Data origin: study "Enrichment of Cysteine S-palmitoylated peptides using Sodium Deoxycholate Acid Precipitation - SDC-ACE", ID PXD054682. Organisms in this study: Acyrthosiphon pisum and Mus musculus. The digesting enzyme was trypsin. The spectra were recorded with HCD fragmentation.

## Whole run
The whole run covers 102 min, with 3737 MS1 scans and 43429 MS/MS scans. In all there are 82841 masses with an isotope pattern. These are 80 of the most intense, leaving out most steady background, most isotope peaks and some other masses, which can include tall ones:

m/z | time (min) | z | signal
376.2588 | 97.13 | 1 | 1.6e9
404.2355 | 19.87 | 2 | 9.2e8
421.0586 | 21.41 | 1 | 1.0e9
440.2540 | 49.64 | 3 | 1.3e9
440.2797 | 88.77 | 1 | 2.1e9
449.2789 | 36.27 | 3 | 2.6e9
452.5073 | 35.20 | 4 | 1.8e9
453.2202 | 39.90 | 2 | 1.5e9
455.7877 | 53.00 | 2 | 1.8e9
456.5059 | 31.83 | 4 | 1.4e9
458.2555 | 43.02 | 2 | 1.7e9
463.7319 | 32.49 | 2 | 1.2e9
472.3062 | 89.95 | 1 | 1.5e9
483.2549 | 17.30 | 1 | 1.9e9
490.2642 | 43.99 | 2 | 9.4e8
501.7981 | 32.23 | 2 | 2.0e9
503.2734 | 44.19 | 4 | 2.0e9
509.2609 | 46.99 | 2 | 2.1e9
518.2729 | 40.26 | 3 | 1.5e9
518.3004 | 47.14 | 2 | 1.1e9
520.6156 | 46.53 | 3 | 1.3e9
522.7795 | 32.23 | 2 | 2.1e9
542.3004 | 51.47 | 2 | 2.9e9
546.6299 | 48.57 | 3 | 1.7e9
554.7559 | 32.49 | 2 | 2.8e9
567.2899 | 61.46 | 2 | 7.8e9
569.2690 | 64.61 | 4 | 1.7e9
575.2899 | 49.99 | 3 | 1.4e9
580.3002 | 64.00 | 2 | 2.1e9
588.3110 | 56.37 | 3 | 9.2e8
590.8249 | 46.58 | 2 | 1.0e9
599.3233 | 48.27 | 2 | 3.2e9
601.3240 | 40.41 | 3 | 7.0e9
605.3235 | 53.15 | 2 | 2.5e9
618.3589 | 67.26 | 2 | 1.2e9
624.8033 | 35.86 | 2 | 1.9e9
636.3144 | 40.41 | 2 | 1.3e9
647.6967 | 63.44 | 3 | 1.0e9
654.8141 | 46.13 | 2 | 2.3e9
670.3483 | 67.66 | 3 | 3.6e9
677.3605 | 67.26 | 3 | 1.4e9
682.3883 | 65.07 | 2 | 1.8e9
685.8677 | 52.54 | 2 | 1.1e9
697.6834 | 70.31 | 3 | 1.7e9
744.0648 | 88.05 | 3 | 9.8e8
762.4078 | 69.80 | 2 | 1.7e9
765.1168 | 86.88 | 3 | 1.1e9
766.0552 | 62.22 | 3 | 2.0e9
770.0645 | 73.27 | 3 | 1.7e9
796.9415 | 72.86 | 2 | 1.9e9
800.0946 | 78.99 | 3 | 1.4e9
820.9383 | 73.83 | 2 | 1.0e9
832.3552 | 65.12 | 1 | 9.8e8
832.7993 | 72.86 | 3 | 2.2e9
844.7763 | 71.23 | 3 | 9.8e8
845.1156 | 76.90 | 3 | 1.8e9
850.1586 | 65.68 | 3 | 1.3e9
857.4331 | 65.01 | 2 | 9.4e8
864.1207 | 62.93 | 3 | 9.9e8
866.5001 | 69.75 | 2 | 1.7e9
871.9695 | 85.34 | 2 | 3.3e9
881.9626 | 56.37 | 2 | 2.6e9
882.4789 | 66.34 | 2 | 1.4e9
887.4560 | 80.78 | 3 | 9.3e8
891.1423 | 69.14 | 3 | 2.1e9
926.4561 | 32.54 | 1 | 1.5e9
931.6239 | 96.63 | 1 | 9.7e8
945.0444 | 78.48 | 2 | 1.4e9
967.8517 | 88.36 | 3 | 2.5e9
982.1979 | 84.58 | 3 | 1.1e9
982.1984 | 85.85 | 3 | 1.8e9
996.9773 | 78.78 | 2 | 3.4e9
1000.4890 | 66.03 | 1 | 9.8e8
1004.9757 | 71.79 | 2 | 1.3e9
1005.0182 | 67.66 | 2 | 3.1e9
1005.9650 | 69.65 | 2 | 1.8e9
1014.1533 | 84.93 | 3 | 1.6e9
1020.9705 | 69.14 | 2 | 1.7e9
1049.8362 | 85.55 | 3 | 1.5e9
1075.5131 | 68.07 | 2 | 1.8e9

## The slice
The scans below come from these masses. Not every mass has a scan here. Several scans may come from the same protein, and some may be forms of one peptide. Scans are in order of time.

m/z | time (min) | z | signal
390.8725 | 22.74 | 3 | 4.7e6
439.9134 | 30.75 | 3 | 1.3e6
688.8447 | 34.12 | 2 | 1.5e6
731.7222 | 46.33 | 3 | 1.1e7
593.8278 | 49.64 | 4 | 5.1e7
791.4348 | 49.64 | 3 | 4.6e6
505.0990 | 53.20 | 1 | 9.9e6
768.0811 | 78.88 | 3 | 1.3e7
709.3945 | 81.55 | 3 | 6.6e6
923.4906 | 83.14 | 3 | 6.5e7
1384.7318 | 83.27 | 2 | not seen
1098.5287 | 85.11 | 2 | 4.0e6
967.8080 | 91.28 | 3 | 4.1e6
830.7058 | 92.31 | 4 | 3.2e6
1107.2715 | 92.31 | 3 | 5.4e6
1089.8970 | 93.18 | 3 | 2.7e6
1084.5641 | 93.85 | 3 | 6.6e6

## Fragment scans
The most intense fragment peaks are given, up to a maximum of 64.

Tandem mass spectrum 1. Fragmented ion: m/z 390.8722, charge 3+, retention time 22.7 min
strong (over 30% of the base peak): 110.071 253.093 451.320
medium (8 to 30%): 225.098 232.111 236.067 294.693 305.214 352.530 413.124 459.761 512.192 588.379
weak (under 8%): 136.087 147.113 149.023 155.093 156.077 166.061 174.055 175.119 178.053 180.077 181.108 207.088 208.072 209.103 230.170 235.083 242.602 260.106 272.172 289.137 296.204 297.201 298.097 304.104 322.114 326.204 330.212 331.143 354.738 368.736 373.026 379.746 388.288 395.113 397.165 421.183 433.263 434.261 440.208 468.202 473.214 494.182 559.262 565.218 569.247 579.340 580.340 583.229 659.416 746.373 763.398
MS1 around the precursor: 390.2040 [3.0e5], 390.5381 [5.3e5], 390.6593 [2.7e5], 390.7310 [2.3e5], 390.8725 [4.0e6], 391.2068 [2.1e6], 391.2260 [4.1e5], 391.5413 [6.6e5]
Identified fragments:
110.071 imm(H)
181.108 internal AH-CO
209.103 internal AH
225.098 a2
232.111 internal C[Carbamidomethyl]V-CO
235.083 b2-H2O
253.093 b2
260.106 internal C[Carbamidomethyl]V
294.693 y2++
298.097 internal HC[Carbamidomethyl]
305.214 cleaved tag
330.212 y3++
331.143 internal C[Carbamidomethyl]VA
352.530 y6+++
379.746 y4++
395.113 b3-H2O
397.165 internal HC[Carbamidomethyl]V
413.124 b3
451.320 y1
459.761 y5++
468.202 internal HC[Carbamidomethyl]VA
494.182 b4-H2O
512.192 b4
565.218 b5-H2O
583.229 b5
588.379 y2
659.416 y3
Suggested sequence: DHC[Carbamidomethyl]VAHK[TMTpro]
Estimated confidence: near certain, 98%

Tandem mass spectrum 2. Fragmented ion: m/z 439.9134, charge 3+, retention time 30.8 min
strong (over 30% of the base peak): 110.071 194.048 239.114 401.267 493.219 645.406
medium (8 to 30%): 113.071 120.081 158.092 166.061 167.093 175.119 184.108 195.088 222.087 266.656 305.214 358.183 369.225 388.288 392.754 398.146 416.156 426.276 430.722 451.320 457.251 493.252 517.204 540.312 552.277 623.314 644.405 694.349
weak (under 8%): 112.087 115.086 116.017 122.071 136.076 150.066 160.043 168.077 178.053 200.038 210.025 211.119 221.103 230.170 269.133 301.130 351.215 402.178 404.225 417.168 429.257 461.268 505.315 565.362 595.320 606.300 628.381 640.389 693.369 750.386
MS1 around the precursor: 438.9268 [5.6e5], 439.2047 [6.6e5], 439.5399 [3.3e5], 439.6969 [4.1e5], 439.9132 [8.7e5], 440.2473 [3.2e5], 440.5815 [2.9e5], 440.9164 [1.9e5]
Identified fragments:
110.071 imm(H)
112.087 imm(R-NH3)
136.076 imm(Y)
211.119 a2
221.103 b2-H2O
239.114 b2
305.214 cleaved tag
351.215 internal PPR
392.754 y4-NH3++
401.267 y4++
402.178 b3
416.156 internal HYD
451.320 y1
517.204 b4
540.312 y6++
Suggested sequence: THYDPPRK[TMTpro]
Estimated confidence: very likely, 90%

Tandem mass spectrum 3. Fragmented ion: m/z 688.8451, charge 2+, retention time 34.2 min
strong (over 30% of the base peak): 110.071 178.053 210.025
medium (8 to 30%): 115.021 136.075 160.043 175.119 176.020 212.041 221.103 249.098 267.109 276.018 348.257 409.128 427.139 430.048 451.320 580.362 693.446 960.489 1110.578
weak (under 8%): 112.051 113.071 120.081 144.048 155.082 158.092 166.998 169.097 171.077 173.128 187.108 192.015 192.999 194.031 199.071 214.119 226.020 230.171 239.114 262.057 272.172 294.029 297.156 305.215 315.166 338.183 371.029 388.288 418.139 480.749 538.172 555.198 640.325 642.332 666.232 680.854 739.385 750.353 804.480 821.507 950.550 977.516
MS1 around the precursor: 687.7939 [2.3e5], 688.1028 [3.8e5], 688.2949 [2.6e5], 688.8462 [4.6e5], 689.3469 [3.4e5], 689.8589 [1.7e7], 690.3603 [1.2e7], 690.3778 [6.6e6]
Identified fragments:
110.071 imm(H)
239.114 a2
249.098 b2-H2O
267.109 b2
305.215 cleaved tag
409.128 b3-H2O
418.139 internal C[Carbamidomethyl]EQ
427.139 b3
451.320 y1
538.172 b4-H2O
555.198 internal HC[Carbamidomethyl]EQ
580.362 y2
666.232 b5-H2O
693.446 y3
804.480 y4-NH3
821.507 y4
950.550 y5
1110.578 y6
Suggested sequence: EHC[Carbamidomethyl]EQLEK[TMTpro]
Estimated confidence: near certain, 99%

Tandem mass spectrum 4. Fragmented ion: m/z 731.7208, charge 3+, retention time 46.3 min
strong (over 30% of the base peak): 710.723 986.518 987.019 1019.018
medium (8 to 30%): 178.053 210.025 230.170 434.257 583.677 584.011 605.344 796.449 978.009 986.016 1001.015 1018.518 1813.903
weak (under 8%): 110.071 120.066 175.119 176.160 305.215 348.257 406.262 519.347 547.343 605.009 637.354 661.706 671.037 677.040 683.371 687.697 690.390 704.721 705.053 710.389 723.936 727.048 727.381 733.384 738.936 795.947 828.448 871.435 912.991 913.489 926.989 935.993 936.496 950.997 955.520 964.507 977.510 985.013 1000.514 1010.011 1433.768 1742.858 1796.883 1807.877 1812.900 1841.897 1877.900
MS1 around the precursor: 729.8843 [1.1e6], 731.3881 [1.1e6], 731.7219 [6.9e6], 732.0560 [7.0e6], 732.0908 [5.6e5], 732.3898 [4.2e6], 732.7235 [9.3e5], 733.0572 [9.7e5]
Identified fragments: no ion series assigned
Suggested sequence: no peptide assigned

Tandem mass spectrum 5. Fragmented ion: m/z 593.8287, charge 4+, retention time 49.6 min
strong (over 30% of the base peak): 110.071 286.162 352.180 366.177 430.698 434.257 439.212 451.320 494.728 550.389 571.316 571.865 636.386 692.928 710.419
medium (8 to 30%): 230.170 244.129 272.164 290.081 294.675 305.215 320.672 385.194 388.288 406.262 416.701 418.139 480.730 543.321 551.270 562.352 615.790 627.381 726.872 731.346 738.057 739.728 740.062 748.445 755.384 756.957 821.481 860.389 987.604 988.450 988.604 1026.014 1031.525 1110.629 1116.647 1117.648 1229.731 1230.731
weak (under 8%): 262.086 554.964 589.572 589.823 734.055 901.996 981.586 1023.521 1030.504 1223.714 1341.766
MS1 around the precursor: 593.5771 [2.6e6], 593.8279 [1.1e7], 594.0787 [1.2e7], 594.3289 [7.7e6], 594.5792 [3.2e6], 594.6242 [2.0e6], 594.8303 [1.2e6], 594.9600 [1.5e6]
Identified fragments:
110.071 imm(H)
262.086 internal C[Carbamidomethyl]E-CO
286.162 b2++
290.081 internal C[Carbamidomethyl]E
305.215 cleaved tag
366.177 b3++
406.262 a1
418.139 internal C[Carbamidomethyl]EQ
430.698 b4++
434.257 b1
451.320 y1
494.728 b5++
543.321 a2
550.389 y2
551.270 b6++
554.964 b8+++
562.352 internal EK[TMTpro]
571.316 b2
571.865 y4++
589.572 precursor-NH3++++
589.823 precursor-NH3++++ isotope
615.790 b7++
627.381 y5-H2O++
636.386 y5++
692.928 y6++
710.419 y3
731.346 b3
748.445 y7-NH3++
756.957 y7++
821.481 y8++
860.389 b4
988.450 b5
Suggested sequence: [TMTpro]-EHC[Carbamidomethyl]EQLEK[TMTpro]C[Carbamidomethyl]VK[TMTpro]
Estimated confidence: near certain, 99%

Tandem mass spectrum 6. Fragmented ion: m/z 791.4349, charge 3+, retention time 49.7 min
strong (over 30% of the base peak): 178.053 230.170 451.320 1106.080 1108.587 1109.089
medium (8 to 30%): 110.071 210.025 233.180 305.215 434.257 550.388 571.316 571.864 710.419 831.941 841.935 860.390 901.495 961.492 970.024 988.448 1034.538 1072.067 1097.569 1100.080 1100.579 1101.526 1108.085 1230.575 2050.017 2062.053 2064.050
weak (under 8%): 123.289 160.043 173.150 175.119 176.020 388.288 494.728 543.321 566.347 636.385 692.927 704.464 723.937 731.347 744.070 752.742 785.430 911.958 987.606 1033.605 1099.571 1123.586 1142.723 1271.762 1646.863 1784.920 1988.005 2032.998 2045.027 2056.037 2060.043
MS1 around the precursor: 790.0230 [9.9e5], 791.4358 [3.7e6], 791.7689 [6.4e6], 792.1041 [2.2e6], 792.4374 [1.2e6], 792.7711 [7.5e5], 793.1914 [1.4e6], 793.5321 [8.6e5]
The same neutral mass as scan 5, at another charge and at about the same time. Recurring here: scan 5's b5, b5++, y1, y2, y3, y4++, y5++ and y6++.
Identified fragments:
110.071 imm(H)
305.215 cleaved tag
434.257 b1
451.320 y1
494.728 b5++
543.321 a2
550.388 y2
571.316 b2
571.864 y4++
636.385 y5++
692.927 y6++
710.419 y3
731.347 b3
785.430 precursor-H2O+++
831.941 b8++
860.390 b4
901.495 y9++
911.958 b9++
961.492 b10++
970.024 y10++
988.448 b5
1101.526 b6
1142.723 y4
1230.575 b7
1271.762 y5
Suggested sequence: [TMTpro]-EHC[Carbamidomethyl]EQLEK[TMTpro]C[Carbamidomethyl]VK[TMTpro]
Estimated confidence: near certain, 99%

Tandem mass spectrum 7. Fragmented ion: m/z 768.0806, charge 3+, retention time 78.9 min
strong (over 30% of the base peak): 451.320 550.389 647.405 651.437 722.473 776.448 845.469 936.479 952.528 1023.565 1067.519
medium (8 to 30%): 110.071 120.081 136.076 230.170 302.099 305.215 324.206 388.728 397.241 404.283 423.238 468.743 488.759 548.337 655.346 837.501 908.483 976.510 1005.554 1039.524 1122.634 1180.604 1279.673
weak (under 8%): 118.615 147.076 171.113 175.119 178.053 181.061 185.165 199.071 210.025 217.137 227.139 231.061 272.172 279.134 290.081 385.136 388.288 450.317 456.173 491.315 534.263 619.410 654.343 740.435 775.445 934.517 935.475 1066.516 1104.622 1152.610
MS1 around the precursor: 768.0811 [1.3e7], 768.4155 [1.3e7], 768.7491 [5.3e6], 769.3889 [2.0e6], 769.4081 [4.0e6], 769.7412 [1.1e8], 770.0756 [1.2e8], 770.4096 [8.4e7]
Identified fragments:
171.113 internal VA
231.061 internal N[Deamidated]D
290.081 internal EC[Carbamidomethyl]
302.099 internal AN[Deamidated]D
305.215 cleaved tag
404.283 b1
451.320 y1
491.315 b2
548.337 b3
550.389 y2
619.410 a4
647.405 b4
651.437 y3
722.473 y4
776.448 b5
837.501 y5
908.483 a6
934.517 y6-H2O
936.479 b6
952.528 y6
1005.554 y7-H2O
1023.565 y7
1039.524 a7
1067.519 b7
1104.622 y8-H2O
1122.634 y8
1152.610 a8
1180.604 b8
1279.673 b9
Suggested sequence: [TMTpro]-VSGVEC[Carbamidomethyl]MIVAN[Deamidated]DATVK[TMTpro]
Estimated confidence: near certain, 99%

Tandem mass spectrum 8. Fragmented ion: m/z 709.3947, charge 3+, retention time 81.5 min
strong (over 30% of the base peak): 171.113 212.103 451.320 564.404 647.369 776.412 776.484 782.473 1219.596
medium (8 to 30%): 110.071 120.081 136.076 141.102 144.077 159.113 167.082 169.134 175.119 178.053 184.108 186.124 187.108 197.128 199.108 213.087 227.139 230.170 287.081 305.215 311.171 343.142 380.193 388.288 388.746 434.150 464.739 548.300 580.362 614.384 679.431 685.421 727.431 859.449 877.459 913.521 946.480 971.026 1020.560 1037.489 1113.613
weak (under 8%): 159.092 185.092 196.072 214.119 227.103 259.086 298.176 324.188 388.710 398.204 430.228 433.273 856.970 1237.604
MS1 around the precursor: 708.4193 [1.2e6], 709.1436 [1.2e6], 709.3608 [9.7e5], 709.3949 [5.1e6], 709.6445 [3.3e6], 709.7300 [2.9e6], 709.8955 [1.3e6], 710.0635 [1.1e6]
Identified fragments:
298.176 internal SIP
305.215 cleaved tag
388.746 y4++
433.273 b1
451.320 y1
548.300 b2
564.404 y2
647.369 b3
679.431 y3
776.412 b4
776.484 y4
859.449 b5-H2O
877.459 b5
1037.489 b6
1219.596 b8-H2O
1237.604 b8
Suggested sequence: [TMTpro]-QDVETC[Carbamidomethyl]LSIPDIK[TMTpro]
Estimated confidence: near certain, 99%

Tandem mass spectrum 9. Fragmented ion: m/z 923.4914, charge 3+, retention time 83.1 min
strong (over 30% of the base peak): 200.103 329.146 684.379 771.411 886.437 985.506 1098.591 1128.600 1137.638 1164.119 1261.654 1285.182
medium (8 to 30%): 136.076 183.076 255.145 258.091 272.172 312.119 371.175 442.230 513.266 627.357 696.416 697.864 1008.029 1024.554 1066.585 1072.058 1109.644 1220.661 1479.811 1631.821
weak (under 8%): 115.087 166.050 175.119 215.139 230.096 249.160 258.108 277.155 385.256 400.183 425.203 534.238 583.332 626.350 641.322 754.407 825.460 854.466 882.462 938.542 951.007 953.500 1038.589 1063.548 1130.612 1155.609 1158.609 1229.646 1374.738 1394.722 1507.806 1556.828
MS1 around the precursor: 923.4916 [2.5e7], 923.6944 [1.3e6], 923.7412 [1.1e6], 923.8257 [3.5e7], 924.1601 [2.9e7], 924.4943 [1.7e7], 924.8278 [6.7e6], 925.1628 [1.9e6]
Identified fragments:
136.076 imm(Y)
175.119 y1
183.076 b2-NH3
200.103 b2
230.096 internal PC[Carbamidomethyl]-CO
255.145 y2-NH3
258.091 internal PC[Carbamidomethyl]
258.108 internal QE
272.172 y2
277.155 y5-NH3++
312.119 b3-NH3
329.146 b3
371.175 internal LPC[Carbamidomethyl]
385.256 y3
425.203 b4-NH3
442.230 b4
513.266 b5
534.238 internal PC[Carbamidomethyl]IY
626.350 b6
627.357 y6
684.379 y7
697.864 b12++
754.407 b7
771.411 y8
886.437 y9
951.007 y17++
985.506 y10
1008.029 y18++
1024.554 b9
1063.548 y19-NH3++
1072.058 y19++
1098.591 y11
1109.644 a10
1128.600 y20++
1137.638 b10
1155.609 y21-NH3++
1164.119 y21++
1220.661 y22++
1261.654 y12
1285.182 y23++
1374.738 y13
1394.722 b12
1479.811 a13
1507.806 b13
1631.821 y15
Suggested sequence: AQEIALQNRLPC[Carbamidomethyl]IYLVDSGGANLPR
Estimated confidence: near certain, 99%

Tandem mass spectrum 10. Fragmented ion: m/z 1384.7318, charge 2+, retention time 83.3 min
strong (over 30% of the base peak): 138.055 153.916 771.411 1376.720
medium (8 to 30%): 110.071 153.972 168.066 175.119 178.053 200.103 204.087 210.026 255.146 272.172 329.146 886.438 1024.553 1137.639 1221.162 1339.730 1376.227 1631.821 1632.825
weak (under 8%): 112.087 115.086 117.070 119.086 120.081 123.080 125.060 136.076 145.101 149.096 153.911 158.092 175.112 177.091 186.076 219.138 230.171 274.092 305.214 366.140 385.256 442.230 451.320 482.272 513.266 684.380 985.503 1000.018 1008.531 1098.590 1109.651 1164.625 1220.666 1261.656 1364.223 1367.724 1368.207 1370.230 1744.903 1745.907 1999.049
The same neutral mass as scan 9, in a different charge state and at about the same time. The peaks in common include that scan's y7, y8, y9, y10, y11, y12, y15 and y22++.
Identified fragments:
112.087 imm(R-NH3)
136.076 imm(Y)
158.092 y1-NH3
175.119 y1
200.103 b2
255.146 y2-NH3
272.172 y2
329.146 b3
385.256 y3
442.230 b4
482.272 y4-NH3
513.266 b5
684.380 y7
771.411 y8
886.438 y9
985.503 y10
1024.553 b9
1098.590 y11
1137.639 b10
1220.666 y22++
1261.656 y12
1376.227 precursor-NH3++
1376.720 b12-H2O
1631.821 y15
1632.825 y15 isotope
1744.903 y16
1745.907 y16 isotope
Suggested sequence: AQEIALQNRLPC[Carbamidomethyl]IYLVDSGGANLPR
Estimated confidence: near certain, 99%

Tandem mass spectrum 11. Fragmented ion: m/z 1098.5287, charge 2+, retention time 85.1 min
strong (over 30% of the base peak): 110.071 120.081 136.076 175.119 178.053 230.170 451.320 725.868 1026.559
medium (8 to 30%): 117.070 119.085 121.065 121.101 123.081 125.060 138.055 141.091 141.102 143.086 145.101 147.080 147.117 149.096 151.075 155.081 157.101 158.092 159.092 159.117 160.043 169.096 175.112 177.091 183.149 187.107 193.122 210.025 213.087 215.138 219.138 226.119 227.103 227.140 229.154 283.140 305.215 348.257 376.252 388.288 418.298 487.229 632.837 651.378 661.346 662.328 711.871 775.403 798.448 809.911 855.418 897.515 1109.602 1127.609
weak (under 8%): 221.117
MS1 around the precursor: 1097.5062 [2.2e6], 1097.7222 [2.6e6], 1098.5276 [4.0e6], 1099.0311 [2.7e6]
Identified fragments:
110.071 imm(H)
120.081 imm(F)
159.092 imm(W)
283.140 internal PAN
305.215 cleaved tag
348.257 a1
376.252 b1
487.229 y4
632.837 b8++
651.378 b3
661.346 b9++
725.868 b10++
775.403 b11++
798.448 b4
855.418 b12++
897.515 b5
1026.559 b6
1109.602 b7-H2O
1127.609 b7
Suggested sequence: [TMTpro]-AFQFVETHGEVC[Carbamidomethyl]PANW
Estimated confidence: near certain, 99%

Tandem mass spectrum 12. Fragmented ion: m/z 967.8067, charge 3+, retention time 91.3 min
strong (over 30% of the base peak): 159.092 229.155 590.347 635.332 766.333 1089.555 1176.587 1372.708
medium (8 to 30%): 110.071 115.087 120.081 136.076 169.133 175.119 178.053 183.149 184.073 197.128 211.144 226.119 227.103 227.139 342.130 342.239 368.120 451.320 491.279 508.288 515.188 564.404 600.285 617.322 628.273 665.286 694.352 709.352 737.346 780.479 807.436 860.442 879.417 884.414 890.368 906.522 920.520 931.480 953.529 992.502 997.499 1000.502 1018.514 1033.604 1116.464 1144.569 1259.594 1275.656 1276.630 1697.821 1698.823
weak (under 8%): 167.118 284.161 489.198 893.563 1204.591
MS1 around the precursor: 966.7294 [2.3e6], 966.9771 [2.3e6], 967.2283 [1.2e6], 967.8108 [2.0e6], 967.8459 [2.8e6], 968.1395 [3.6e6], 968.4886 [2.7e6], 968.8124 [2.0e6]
Identified fragments:
136.076 imm(Y)
159.092 imm(W)
175.119 y1
342.130 internal PED
491.279 b2
508.288 y4
617.322 b4-H2O
635.332 b4
694.352 y6
807.436 y7
860.442 b6
920.520 y8
931.480 b7
1000.502 b8-H2O
1018.514 b8
1033.604 y9
1204.591 b9
1697.821 y14
1698.823 y14 isotope
Suggested sequence: [TMTpro]-DAGSPQASWPEDC[Carbamidomethyl]YLLLADIYGR
Estimated confidence: near certain, 99%

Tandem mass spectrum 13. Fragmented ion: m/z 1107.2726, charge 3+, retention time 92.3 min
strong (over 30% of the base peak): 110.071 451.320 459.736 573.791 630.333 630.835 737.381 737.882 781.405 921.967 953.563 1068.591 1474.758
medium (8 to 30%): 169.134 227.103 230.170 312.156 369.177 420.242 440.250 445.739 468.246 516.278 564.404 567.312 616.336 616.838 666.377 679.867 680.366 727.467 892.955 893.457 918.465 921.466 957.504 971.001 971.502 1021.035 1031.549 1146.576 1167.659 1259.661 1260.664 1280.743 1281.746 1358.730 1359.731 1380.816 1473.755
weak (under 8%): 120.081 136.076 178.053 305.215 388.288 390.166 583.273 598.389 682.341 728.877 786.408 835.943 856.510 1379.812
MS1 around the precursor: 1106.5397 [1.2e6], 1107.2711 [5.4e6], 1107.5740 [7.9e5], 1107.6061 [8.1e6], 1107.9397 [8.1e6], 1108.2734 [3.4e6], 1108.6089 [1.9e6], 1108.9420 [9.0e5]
Identified fragments:
110.071 imm(H)
120.081 imm(F)
136.076 imm(Y)
227.103 internal PE
305.215 cleaved tag
312.156 internal VDP
369.177 internal PVDG
390.166 internal PEY
420.242 b1
451.320 y1
459.736 b5++
468.246 internal PVDGV
516.278 b6++
564.404 y2
567.312 b2
573.791 b7++
630.333 b8++
630.835 b8++ isotope
666.377 b3
679.867 b9++
680.366 b9++ isotope
727.467 y3
737.381 b10++
737.882 b10++ isotope
781.405 b4
856.510 y4
892.955 b13++
893.457 b13++ isotope
918.465 b5
921.466 b14++
921.967 b14++ isotope
953.563 y5
971.001 b15++
971.502 b15++ isotope
1031.549 b6
1068.591 y6
1146.576 b7
1167.659 y7
1259.661 b8
1260.664 b8 isotope
1280.743 y8
1281.746 y8 isotope
1358.730 b9
1359.731 b9 isotope
1379.812 y9
1380.816 y9 isotope
1473.755 b10
1474.758 b10 isotope
Suggested sequence: [TMTpro]-DFVDHIDLVDPVDGVVLVDPEYLK[TMTpro]
Estimated confidence: near certain, 99%

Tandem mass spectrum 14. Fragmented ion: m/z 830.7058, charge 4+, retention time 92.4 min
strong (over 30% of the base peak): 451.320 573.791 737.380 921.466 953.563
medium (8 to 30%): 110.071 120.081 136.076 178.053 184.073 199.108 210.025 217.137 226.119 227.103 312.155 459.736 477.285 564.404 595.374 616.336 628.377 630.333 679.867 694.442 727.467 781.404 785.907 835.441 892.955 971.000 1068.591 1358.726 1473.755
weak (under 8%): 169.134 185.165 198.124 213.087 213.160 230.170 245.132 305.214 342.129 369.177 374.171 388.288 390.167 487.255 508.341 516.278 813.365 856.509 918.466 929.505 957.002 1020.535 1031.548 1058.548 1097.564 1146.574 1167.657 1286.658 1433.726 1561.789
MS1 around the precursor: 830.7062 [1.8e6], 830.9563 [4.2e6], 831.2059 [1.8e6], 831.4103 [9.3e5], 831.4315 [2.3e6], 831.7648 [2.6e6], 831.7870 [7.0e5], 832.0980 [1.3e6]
The same neutral mass as scan 13, at another charge and at about the same time. Shared peaks include scan 13's b15++, y1, y2, y3, y4, y5, y6 and y7.
Identified fragments:
110.071 imm(H)
120.081 imm(F)
136.076 imm(Y)
185.165 internal LV-CO
199.108 internal PE-CO
213.087 internal DP
213.160 internal LV
227.103 internal PE
305.214 cleaved tag
312.155 internal VDP
342.129 internal DPE
369.177 internal PVDG
390.167 internal PEY
451.320 y1
459.736 b5++
477.285 y5++
516.278 b6++
564.404 y2
573.791 b7++
630.333 b8++
679.867 b9++
727.467 y3
737.380 b10++
781.404 b4
785.907 b11++
835.441 b12++
856.509 y4
892.955 b13++
918.466 b5
921.466 b14++
953.563 y5
971.000 b15++
1020.535 b16++
1031.548 b6
1068.591 y6
1146.574 b7
1167.657 y7
1358.726 b9
1473.755 b10
Suggested sequence: [TMTpro]-DFVDHIDLVDPVDGVVLVDPEYLK[TMTpro]
Estimated confidence: near certain, 99%

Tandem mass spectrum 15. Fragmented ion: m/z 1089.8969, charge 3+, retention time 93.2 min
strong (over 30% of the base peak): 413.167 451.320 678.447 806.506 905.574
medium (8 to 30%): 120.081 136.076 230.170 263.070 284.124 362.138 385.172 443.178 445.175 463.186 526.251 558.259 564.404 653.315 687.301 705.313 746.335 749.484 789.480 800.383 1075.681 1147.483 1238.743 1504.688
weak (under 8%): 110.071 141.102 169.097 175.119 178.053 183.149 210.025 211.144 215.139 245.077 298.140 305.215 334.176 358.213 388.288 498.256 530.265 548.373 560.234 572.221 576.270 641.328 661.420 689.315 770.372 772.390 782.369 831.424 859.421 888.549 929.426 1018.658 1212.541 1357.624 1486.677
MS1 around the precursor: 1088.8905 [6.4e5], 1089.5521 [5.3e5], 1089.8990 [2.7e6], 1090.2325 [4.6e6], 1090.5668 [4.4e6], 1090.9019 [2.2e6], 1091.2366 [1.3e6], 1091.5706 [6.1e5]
Identified fragments:
120.081 imm(F)
136.076 imm(Y)
141.102 internal PA-CO
169.097 internal PA
183.149 internal PL-CO
211.144 internal PL
215.139 internal TI
245.077 internal DE
263.070 b2
284.124 internal PAD
298.140 b3-CH4SO
305.215 cleaved tag
334.176 internal LYG
358.213 internal PLF
362.138 b3
413.167 internal PADE
443.178 internal EPSE
445.175 b4-H2O
451.320 y1
463.186 b4
526.251 internal PADEL
558.259 b5-H2O
564.404 y2
576.270 b5
641.328 internal PLFPAD
653.315 internal PSEEPL
661.420 y3-NH3
678.447 y3
687.301 b6-H2O
689.315 internal PADELY
705.313 b6
749.484 y4
789.480 y5-NH3
806.506 y5
888.549 y6-NH3
905.574 y6
1018.658 y7
1075.681 y8
1147.483 b10
1238.743 y9
1357.624 b12
1486.677 b13-H2O
1504.688 b13
Suggested sequence: M[Oxidation]DVTIEPSEEPLFPADELYGIVGANLK[TMTpro]
Estimated confidence: near certain, 99%

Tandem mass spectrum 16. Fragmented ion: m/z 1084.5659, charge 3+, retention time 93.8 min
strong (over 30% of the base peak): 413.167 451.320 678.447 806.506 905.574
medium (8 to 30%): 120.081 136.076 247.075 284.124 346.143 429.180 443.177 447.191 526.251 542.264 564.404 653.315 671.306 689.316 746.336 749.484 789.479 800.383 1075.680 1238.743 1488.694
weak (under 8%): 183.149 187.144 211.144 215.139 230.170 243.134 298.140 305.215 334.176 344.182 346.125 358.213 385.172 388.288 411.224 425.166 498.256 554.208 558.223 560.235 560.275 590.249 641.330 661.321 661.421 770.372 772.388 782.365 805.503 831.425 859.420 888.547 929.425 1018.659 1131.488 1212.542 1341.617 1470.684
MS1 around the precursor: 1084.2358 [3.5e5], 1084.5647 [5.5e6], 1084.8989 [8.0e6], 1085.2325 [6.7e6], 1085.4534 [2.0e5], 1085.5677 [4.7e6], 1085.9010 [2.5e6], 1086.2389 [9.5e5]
Compared with scan 15, the neutral mass is about 15.99 Da lighter. Recurring here: that scan's y2, y3, y4, y5, y6, y7, y8 and y9. Shifted by that mass: scan 15's b2 to 247.075, b3 to 346.143, b4 to 447.191, b5 to 560.275, b6 to 689.316.
Identified fragments:
120.081 imm(F)
136.076 imm(Y)
183.149 internal PL-CO
187.144 internal TI-CO
211.144 internal PL
215.139 internal TI
243.134 internal IE
247.075 b2
284.124 internal PAD
305.215 cleaved tag
334.176 internal LYG
344.182 internal TIE
346.125 internal SEE
346.143 b3
358.213 internal PLF
413.167 internal PADE
429.180 b4-H2O
443.177 internal EPSE
447.191 b4
451.320 y1
526.251 internal PADEL
542.264 b5-H2O
560.275 b5
564.404 y2
641.330 internal PLFPAD
653.315 internal PSEEPL
661.321 a6
661.421 y3-NH3
671.306 b6-H2O
678.447 y3
689.316 b6
749.484 y4
789.479 y5-NH3
806.506 y5
888.547 y6-NH3
905.574 y6
1018.659 y7
1075.680 y8
1131.488 b10
1238.743 y9
1341.617 b12
1470.684 b13-H2O
1488.694 b13
Suggested sequence: MDVTIEPSEEPLFPADELYGIVGANLK[TMTpro]
Estimated confidence: near certain, 99%

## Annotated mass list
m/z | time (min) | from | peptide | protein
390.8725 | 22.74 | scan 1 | DHC[Carbamidomethyl]VAHK[TMTpro] | Uqcrh
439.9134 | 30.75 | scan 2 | THYDPPRK[TMTpro] | Hnrnph1 (or a close relative)
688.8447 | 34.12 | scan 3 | EHC[Carbamidomethyl]EQLEK[TMTpro] | Uqcrh
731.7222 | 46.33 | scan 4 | not assigned | -
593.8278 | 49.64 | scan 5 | [TMTpro]-EHC[Carbamidomethyl]EQLEK[TMTpro]C[Carbamidomethyl]VK[TMTpro] | Uqcrh
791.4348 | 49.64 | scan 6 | [TMTpro]-EHC[Carbamidomethyl]EQLEK[TMTpro]C[Carbamidomethyl]VK[TMTpro] | Uqcrh
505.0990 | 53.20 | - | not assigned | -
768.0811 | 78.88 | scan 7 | [TMTpro]-VSGVEC[Carbamidomethyl]MIVAN[Deamidated]DATVK[TMTpro] | Mccc2
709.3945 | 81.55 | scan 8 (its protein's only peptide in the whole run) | [TMTpro]-QDVETC[Carbamidomethyl]LSIPDIK[TMTpro] | Arfrp1 (rests on one peptide)
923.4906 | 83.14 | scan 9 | AQEIALQNRLPC[Carbamidomethyl]IYLVDSGGANLPR | Mccc2
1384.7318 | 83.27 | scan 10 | AQEIALQNRLPC[Carbamidomethyl]IYLVDSGGANLPR | Mccc2
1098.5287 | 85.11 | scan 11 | [TMTpro]-AFQFVETHGEVC[Carbamidomethyl]PANW | Prdx3
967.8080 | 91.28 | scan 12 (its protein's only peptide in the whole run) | [TMTpro]-DAGSPQASWPEDC[Carbamidomethyl]YLLLADIYGR | Sh3tc1 (rests on one peptide)
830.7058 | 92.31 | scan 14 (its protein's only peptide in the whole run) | [TMTpro]-DFVDHIDLVDPVDGVVLVDPEYLK[TMTpro] | Arrb1 (rests on one peptide)
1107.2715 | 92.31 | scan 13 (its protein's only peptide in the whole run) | [TMTpro]-DFVDHIDLVDPVDGVVLVDPEYLK[TMTpro] | Arrb1 (rests on one peptide)
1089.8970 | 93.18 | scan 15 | M[Oxidation]DVTIEPSEEPLFPADELYGIVGANLK[TMTpro] | Mccc2
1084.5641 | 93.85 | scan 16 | MDVTIEPSEEPLFPADELYGIVGANLK[TMTpro] | Mccc2

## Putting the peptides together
- Scans 1, 3, 5 and 6: 3 peptides of Cytochrome b-c1 complex subunit 6, mitochondrial (Uqcrh, P99028). These scans cover residues 33-43 and 77-83 of its 89 residues.
- Scans 7, 9, 10, 15 and 16: 3 peptides of Methylcrotonoyl-CoA carboxylase beta chain, mitochondrial (Mccc2, Q3ULD5). These scans cover residues 126-141, 156-180 and 300-326 of its 563 residues.